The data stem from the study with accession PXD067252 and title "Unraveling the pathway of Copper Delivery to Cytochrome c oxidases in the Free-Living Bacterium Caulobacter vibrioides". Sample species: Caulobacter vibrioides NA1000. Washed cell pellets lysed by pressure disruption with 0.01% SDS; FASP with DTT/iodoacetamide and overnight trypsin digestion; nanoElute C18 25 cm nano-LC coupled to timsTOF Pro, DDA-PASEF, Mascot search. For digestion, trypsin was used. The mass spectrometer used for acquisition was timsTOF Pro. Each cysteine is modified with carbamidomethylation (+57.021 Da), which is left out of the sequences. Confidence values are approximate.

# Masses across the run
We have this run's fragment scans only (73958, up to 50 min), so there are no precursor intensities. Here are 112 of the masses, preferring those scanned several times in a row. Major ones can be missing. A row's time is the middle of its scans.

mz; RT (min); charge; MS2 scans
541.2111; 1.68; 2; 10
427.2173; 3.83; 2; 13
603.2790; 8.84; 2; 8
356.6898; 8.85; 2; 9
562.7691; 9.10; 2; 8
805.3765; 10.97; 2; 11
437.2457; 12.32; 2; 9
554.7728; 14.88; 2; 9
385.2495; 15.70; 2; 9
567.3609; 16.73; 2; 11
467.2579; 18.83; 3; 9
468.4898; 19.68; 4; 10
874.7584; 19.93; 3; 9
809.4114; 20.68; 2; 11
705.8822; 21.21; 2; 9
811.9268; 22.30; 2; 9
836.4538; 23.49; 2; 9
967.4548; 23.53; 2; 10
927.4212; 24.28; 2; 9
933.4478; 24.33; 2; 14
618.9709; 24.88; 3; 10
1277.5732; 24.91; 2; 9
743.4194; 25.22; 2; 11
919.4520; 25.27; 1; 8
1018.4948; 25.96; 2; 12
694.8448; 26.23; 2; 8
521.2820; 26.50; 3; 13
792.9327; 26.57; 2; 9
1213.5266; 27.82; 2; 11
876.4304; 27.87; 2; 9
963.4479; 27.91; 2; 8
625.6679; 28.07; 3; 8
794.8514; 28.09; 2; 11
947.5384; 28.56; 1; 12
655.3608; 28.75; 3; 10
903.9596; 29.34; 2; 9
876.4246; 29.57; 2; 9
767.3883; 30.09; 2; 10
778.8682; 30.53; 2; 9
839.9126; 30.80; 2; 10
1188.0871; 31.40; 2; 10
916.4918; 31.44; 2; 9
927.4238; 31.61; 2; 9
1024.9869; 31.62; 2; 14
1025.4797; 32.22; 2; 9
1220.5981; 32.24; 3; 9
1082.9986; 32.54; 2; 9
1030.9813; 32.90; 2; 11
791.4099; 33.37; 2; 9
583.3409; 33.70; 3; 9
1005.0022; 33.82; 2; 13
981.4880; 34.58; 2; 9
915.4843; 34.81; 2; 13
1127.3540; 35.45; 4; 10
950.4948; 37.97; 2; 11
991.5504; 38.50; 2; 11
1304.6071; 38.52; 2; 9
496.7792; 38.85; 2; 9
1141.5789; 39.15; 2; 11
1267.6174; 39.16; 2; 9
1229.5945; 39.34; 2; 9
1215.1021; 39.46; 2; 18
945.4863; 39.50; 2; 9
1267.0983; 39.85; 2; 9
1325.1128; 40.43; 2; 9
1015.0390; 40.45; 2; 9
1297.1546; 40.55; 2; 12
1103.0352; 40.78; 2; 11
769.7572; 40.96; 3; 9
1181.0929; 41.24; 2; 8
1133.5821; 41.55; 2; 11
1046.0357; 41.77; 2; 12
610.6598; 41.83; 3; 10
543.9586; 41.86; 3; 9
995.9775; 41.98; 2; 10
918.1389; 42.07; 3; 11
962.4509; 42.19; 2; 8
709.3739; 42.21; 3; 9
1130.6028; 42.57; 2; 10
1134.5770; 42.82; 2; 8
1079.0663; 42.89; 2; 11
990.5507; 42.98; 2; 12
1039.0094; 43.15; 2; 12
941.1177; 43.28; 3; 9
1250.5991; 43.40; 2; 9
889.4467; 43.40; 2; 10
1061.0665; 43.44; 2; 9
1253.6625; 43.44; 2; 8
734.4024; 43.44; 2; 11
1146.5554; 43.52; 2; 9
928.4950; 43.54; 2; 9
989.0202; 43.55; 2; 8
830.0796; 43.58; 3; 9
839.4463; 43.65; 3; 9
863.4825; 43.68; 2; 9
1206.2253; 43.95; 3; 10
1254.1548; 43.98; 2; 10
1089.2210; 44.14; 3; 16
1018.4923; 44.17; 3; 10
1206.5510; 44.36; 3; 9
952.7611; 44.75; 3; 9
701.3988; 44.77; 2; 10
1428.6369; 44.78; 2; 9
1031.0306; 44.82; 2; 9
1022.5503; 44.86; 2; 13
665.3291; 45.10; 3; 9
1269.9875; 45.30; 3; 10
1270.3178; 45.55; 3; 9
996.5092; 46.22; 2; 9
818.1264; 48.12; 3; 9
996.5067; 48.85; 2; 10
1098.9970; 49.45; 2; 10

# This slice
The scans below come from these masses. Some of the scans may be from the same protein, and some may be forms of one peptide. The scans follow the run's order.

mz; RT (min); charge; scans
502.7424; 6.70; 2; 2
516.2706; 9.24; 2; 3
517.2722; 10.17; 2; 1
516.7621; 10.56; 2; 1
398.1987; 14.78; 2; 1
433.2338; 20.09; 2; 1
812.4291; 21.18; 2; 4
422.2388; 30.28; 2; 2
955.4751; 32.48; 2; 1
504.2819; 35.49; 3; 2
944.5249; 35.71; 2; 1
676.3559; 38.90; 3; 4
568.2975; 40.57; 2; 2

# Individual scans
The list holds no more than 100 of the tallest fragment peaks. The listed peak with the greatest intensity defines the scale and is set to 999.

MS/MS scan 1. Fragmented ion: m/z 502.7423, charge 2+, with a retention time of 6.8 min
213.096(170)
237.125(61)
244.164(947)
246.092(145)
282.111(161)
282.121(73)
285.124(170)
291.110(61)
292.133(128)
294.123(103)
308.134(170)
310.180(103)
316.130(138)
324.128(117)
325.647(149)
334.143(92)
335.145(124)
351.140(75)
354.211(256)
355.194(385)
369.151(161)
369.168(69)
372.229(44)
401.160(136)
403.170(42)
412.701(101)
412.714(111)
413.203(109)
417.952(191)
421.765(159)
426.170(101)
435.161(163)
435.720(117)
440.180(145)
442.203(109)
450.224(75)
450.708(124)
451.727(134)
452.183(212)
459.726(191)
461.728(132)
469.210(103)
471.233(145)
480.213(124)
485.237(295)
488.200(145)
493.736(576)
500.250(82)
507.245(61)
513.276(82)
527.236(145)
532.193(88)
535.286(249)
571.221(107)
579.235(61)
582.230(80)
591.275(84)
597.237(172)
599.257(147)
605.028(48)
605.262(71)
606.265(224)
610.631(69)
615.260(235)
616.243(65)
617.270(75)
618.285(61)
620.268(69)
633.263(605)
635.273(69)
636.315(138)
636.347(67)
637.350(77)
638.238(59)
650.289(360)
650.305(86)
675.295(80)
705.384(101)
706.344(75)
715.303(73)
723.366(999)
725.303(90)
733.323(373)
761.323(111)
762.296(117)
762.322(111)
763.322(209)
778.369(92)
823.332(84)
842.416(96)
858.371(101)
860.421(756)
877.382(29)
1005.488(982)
Interpretation: SGHSTYQPK [firm]
Peak labels: 723.366 y6, 244.164 y2, 860.421 y7, 633.263 b6, 493.736 prec-18^2, 355.194 y3-17, 733.323 a7, 354.211 y3-18, 535.286 y4, 615.260 b6-18, 452.183 b5-18, 308.134 b6-18^2, 369.151 b4, 450.708 y8-17^2, 761.323 b7, 858.371 b8, 842.416 y7-18, 351.140 b4-18, 450.224 y8-18^2, 706.344 y6-17, 282.121 b3, 372.229 y3

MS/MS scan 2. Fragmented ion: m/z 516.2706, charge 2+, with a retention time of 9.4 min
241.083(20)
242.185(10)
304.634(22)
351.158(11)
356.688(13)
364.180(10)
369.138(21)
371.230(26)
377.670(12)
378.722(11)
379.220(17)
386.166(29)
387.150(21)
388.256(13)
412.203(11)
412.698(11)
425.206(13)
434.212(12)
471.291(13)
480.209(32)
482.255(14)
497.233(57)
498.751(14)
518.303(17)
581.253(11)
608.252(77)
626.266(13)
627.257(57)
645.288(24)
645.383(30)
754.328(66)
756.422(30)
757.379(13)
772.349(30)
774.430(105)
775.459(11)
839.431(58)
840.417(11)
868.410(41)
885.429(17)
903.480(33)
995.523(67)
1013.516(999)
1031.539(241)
Interpretation: QEEKEQIK [firm]
Peak labels: 1031.539 prec, 774.430 y6, 754.328 b6-18, 497.233 b4-18, 627.257 b5-17, 868.410 b7-17, 903.480 y7, 772.349 b6, 645.383 y5, 756.422 y6-18, 371.230 y3-17, 369.138 b3-18, 387.150 b3, 241.083 b2-17, 885.429 b7, 388.256 y3, 626.266 b5-18, 434.212 b7-18^2, 377.670 b6-18^2, 378.722 y6-18^2, 242.185 y2-18

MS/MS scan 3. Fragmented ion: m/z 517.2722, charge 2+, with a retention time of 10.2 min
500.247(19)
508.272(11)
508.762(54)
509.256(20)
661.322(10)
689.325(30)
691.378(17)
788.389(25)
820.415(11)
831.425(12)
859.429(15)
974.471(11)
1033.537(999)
Interpretation: RGEGTSTVAR [good]
Peak labels: 1033.537 prec, 508.762 prec-17^2, 689.325 b7, 788.389 b8, 691.378 y7, 859.429 b9, 508.272 prec-18^2, 820.415 y8

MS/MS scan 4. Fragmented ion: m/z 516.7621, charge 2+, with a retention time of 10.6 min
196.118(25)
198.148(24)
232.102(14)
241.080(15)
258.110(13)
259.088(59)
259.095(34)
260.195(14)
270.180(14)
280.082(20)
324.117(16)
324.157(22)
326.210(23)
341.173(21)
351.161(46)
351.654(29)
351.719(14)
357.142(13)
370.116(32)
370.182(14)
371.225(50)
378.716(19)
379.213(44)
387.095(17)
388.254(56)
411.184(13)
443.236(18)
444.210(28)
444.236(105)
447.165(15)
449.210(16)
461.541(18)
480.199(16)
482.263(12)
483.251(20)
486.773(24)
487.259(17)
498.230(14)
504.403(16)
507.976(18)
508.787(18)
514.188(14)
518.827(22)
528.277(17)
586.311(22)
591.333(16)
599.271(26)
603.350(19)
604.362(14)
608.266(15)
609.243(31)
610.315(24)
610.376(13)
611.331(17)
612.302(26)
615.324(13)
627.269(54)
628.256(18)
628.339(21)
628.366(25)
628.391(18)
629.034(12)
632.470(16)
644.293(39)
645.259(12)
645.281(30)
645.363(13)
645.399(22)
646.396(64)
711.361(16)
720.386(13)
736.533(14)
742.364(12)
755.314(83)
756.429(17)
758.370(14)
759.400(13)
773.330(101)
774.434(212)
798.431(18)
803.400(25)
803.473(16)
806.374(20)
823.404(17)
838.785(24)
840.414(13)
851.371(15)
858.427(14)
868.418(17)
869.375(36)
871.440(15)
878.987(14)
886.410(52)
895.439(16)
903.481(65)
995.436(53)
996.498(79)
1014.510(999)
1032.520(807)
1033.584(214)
Against scan 2, this peptide measures about 0.98 Da heavier. The peaks in common include that scan's y3, y6 and y7. Shifted by that mass: scan 2's b6 to 773.330, b7 to 886.410.
Interpretation: Q[Deamidated]EEKEQIK [firm]
Peak labels: 1032.520 prec, 774.434 y6, 773.330 b6, 755.314 b6-18, 903.481 y7, 388.254 y3, 627.269 b5-18, 886.410 b7, 371.225 y3-17, 379.213 y6-17^2, 869.375 b7-17, 259.095 b2, 645.281 b5, 628.366 y5-17, 645.399 y5, 378.716 y6-18^2, 628.256 b5-17, 443.236 y7-18^2, 756.429 y6-18, 868.418 b7-18, 241.080 b2-18, 260.195 y2

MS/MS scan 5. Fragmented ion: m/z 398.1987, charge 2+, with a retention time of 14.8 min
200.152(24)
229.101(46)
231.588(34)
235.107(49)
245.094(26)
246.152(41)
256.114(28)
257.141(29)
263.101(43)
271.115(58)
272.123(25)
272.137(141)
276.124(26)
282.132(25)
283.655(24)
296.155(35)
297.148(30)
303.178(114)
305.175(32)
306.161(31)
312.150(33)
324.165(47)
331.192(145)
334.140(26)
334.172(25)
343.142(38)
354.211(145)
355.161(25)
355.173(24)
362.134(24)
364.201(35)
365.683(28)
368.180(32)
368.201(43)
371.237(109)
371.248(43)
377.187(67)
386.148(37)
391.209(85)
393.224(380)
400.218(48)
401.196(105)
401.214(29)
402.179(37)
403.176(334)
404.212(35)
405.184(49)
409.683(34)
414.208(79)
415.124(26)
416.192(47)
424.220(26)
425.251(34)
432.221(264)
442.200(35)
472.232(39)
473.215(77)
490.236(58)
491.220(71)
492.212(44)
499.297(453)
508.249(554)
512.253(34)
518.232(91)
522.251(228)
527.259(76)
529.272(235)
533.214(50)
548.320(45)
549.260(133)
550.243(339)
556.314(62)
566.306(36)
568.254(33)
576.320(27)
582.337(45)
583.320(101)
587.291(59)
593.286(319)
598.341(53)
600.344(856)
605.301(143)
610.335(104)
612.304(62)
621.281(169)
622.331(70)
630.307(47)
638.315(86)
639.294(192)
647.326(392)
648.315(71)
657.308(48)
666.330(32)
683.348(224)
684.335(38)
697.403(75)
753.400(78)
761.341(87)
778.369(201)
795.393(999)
Interpretation: SSLDFAR [fair]
Peak labels: 795.393 prec, 508.249 y4, 393.224 y3, 550.243 b5, 403.176 b4, 593.286 a6, 522.251 a5, 621.281 b6, 491.220 y4-17, 490.236 y4-18, 246.152 y2

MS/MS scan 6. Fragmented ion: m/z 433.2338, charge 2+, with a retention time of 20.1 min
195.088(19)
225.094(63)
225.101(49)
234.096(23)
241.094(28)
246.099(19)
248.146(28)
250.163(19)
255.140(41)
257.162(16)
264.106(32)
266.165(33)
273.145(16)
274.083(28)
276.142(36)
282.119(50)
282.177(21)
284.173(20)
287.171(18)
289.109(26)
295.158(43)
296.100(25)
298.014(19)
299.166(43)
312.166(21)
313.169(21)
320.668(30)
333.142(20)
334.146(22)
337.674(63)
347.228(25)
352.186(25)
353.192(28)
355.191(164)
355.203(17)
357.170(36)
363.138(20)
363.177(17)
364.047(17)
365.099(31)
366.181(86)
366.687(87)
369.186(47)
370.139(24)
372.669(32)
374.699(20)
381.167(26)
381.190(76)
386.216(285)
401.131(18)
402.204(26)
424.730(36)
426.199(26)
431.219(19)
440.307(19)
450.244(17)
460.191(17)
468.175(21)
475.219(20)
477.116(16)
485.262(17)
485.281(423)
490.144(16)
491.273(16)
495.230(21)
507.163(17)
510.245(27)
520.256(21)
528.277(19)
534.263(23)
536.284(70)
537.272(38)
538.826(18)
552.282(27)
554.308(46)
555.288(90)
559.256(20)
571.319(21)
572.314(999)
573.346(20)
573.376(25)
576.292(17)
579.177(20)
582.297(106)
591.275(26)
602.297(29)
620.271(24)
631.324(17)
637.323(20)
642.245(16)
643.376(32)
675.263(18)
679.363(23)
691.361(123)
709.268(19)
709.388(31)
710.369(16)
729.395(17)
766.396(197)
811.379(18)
Interpretation: VGHSVGGPR [firm]
Peak labels: 572.314 y6, 485.281 y5, 386.216 y4, 766.396 y8, 355.191 y7^2, 691.361 b8, 555.288 y6-17, 381.190 b4, 282.119 internal GHS, 369.186 y4-17, 554.308 y6-18, 537.272 b6, 424.730 prec-17^2, 276.142 b3-18, 266.165 a3, 709.388 y7, 353.192 a4, 312.166 y3-17, 374.699 y8-18^2, 195.088 internal GH, 363.177 b4-18, 576.292 b7-18

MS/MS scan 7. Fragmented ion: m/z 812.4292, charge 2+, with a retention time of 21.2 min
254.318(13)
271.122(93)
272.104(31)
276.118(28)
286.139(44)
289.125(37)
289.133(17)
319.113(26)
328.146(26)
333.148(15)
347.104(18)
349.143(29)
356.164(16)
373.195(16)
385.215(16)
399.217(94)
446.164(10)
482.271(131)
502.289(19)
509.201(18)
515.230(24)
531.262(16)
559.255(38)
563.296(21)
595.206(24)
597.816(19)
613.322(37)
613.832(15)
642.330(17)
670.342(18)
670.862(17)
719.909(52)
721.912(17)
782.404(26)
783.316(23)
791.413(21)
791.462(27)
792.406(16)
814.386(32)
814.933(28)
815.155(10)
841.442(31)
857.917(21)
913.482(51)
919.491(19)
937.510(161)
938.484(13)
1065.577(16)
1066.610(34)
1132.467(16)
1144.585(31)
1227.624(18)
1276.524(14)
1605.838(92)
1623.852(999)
Interpretation: not identified

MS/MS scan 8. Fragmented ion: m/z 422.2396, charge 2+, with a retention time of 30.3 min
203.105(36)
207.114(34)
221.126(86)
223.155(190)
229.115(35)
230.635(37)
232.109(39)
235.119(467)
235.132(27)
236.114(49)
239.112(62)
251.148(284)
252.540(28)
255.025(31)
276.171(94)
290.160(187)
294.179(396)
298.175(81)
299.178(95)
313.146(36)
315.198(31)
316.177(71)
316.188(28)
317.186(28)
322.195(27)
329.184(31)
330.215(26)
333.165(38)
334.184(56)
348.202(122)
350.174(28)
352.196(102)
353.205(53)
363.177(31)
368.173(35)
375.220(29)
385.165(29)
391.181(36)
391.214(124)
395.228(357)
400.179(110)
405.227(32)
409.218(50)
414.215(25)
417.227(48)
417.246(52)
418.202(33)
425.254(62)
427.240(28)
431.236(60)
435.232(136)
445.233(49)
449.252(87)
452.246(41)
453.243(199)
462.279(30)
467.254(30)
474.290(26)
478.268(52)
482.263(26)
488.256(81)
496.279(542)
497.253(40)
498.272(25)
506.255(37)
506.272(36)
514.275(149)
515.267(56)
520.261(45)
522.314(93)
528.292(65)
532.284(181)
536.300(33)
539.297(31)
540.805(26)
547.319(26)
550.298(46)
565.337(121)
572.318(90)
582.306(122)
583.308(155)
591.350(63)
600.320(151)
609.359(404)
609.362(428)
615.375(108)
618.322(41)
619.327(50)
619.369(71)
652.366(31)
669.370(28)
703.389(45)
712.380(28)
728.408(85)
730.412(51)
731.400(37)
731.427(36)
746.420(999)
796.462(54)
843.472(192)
Interpretation: PHLTTFK [firm]
Peak labels: 746.420 y6, 496.279 y4, 235.119 b2, 609.362 y5, 294.179 y2, 395.228 y3, 453.243 internal HLTT, 843.472 prec, 532.284 b5-18, 348.202 b3, 352.196 internal HLT, 276.171 y2-18, 449.252 b4, 728.408 y6-18, 298.175 internal LTT-18, 591.350 y5-18, 431.236 b4-18, 478.268 y4-18, 550.298 b5, 203.105 internal TT, 316.188 internal LTT, 350.174 internal TTF

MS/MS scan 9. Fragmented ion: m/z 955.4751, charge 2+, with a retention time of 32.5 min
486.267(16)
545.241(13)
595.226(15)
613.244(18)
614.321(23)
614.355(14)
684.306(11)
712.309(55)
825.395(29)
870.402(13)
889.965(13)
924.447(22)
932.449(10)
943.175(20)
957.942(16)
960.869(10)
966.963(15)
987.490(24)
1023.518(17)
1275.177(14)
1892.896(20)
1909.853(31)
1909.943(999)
Interpretation: HMDQTVLVVSADQPDVR [good]
Peak labels: 1909.943 prec, 712.309 b6, 825.395 b7, 614.321 y5, 924.447 b8, 613.244 b5, 1023.518 b9, 486.267 y4, 595.226 b5-18, 870.402 y8-17

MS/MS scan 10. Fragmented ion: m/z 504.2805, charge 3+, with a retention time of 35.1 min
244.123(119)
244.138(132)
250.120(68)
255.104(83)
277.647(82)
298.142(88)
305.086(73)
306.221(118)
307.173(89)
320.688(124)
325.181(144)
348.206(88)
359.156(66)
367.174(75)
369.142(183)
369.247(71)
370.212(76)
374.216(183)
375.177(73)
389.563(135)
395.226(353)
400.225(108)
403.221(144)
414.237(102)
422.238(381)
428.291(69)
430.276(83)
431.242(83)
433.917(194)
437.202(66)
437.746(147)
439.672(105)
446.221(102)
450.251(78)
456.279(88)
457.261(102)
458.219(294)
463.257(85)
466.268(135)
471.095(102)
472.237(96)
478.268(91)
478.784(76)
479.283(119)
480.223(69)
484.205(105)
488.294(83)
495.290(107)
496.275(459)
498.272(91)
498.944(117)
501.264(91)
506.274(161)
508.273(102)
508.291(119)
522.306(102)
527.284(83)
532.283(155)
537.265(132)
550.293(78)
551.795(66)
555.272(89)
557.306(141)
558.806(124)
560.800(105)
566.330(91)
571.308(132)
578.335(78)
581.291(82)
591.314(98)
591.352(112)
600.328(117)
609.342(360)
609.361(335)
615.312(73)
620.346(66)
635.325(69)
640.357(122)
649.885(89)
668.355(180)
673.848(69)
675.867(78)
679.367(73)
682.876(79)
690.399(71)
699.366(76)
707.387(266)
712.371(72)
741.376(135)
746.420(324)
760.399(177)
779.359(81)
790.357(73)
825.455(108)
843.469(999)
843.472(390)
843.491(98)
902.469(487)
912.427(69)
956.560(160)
Compared with scan 8, the neutral mass is about 667.36 Da heavier. The peaks in common include scan 8's y3, y4, y5 and y6. Moved by the same mass: scan 8's b2 to 902.469 (b8 here).
Interpretation: PDDKVIPHLTTFK [firm]
Peak labels: 902.469 b8, 496.275 y4, 843.472 y7, 422.238 y7^2, 609.342 b11^2, 395.226 y3, 609.361 y5, 746.420 y6, 707.387 y12^2, 668.355 b6, 956.560 y8, 537.265 b5-18, 558.806 b10^2, 508.291 b9^2, 600.328 b11-18^2, 591.352 y5-18, 825.455 y7-18, 478.268 y4-18, 498.272 prec-18^3, 555.272 b5, 649.885 y11^2, 348.206 internal IPH, 456.279 internal DKVI, 463.257 internal LTTF, 527.284 a5, 682.876 b12^2, 550.293 b10-17^2, 478.784 y8^2, 673.848 b12-18^2, 359.156 internal DDK

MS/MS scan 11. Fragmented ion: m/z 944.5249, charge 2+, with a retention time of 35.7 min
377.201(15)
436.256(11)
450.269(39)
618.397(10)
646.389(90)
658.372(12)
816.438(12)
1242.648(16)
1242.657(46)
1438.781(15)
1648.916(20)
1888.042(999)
Interpretation: [Glu->pyro-Glu]-EKPLPVPESIASPALTEK [tentative]
Peak labels: 1888.042 prec, 646.389 b6, 1242.657 y12, 450.269 b4, 1648.916 y16, 377.201 y3, 1438.781 y14, 816.438 y8, 658.372 y6, 618.397 a6

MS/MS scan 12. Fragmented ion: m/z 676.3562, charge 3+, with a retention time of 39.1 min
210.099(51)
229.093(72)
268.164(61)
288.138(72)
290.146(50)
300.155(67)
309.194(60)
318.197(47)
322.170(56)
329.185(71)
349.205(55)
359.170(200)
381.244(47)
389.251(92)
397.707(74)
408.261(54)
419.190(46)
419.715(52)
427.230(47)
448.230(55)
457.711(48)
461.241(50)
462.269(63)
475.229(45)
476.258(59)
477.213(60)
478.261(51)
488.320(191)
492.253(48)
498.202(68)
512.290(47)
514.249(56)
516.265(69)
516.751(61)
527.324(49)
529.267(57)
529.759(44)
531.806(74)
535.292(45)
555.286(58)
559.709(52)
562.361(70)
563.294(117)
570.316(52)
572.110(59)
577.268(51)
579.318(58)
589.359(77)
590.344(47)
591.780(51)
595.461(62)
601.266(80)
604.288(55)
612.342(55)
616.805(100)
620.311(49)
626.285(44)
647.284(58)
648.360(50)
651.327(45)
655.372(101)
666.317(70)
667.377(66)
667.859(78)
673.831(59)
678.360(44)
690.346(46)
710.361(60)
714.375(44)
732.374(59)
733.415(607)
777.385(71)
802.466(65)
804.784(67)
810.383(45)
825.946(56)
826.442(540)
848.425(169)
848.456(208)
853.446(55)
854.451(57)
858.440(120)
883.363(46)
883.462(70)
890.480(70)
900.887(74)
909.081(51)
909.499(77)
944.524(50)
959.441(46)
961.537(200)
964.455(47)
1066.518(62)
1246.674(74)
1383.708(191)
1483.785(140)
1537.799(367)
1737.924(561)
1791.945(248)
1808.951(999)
Interpretation: AFASLGPHGVEIDGSTVTLR [firm]
Peak labels: 1808.951 y18, 733.415 y7, 1737.924 y17, 1537.799 y15, 1791.945 y18-17, 848.456 y8, 961.537 y9, 359.170 b4-18, 488.320 y4, 1383.708 y13, 389.251 y3, 589.359 y5, 1246.674 y12, 1066.518 b11, 268.164 internal LGP, 732.374 y14-17^2, 529.267 b6-18, 825.946 y16^2, 419.715 b9^2, 290.146 b3

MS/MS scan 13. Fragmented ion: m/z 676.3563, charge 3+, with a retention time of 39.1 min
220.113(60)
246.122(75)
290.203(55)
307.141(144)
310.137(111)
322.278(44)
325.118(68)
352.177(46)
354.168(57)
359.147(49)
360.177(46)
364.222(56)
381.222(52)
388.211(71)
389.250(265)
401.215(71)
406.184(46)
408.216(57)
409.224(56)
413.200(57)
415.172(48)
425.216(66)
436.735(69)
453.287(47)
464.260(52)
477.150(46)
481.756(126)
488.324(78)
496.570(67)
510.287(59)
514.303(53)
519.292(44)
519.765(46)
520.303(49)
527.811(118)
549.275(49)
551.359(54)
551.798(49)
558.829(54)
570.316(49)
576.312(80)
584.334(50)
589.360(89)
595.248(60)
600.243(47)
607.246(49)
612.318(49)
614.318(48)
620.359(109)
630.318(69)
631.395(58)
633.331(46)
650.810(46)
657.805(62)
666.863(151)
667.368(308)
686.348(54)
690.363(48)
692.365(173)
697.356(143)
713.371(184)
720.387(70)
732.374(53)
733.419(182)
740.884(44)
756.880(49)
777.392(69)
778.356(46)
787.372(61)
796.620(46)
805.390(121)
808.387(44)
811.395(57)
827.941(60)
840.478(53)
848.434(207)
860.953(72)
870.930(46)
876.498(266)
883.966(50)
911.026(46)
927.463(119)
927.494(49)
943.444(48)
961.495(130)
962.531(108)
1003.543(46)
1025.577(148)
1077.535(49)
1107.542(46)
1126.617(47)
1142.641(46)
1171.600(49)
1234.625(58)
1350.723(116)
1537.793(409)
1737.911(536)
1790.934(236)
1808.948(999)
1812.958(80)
Same precursor as scan 12 and at about the same time. Recurring here: scan 12's y3, y4, y5, y7, y15, y17 and y18.
Interpretation: AFASLGPHGVEIDGSTVTLR [firm]
Peak labels: 1808.948 y18, 1737.911 y17, 1537.793 y15, 389.250 y3, 1790.934 y18-18, 848.434 y8, 733.419 y7, 692.365 y13^2, 589.360 y5, 488.324 y4, 860.953 y17-17^2, 732.374 y14-17^2, 633.331 internal PHGVEI, 740.884 y14^2

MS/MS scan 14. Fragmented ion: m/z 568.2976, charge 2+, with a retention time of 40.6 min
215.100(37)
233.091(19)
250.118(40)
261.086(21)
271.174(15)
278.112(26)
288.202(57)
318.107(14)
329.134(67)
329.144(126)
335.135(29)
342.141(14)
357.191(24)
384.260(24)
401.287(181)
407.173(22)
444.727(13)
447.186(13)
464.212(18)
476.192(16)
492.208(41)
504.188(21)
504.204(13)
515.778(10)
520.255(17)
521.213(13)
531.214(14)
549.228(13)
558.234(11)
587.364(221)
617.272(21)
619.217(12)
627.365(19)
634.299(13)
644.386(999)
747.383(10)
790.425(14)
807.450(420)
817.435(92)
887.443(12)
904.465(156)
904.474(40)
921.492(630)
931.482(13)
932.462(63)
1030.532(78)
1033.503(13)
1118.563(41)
Interpretation: DVNYGWLIR [firm]
Peak labels: 644.386 y5, 921.492 y7, 807.450 y6, 587.364 y4, 401.287 y3, 904.465 y7-17, 329.144 b3, 288.202 y2, 492.208 b4, 250.118 internal NY-28, 215.100 b2, 335.135 internal NYG, 278.112 internal NY, 384.260 y3-17, 357.191 internal GWL, 407.173 internal YGW, 627.365 y5-17, 464.212 a4, 520.255 internal YGWL, 271.174 y2-17, 790.425 y6-17, 531.214 b5-18, 549.228 b5, 521.213 internal NYGW

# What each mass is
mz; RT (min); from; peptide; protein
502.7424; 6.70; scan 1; SGHSTYQPK; Cytochrome b (A0A0H3C607)
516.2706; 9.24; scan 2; QEEKEQIK; -
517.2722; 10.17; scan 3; RGEGTSTVAR; hfsB
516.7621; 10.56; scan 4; Q[Deamidated]EEKEQIK; -
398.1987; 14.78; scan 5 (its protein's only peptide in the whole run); SSLDFAR (uncertain); HAMP domain-containing protein (A0A290MLY5), if the peptide is right (rests on one peptide)
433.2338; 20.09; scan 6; VGHSVGGPR; hfsB
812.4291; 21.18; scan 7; not assigned; -
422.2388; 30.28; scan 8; PHLTTFK; Cytochrome b (A0A0H3C607)
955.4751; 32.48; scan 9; HMDQTVLVVSADQPDVR; hfsB
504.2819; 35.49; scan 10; PDDKVIPHLTTFK; Cytochrome b (A0A0H3C607)
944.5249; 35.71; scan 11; [Glu->pyro-Glu]-EKPLPVPESIASPALTEK (only a guess); Cytochrome b (A0A0H3C607), if the peptide is right
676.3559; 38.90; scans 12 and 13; AFASLGPHGVEIDGSTVTLR; ftrB
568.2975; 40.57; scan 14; DVNYGWLIR; Cytochrome b (A0A0H3C607)

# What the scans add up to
- Scans 1, 8, 10 and 14: 4 peptides of Cytochrome b (CCNA_00506, A0A0H3C607). These scans cover residues 2-10, 85-93 and 360-372 of its 426 residues. Scan 11 may belong here too.
- Scans 3, 6 and 9: 3 peptides of Polysaccharide autokinase-related protein hfsB (hfsB, A0A0H3CAV0). These scans cover residues 33-42, 117-125 and 180-196 of its 233 residues.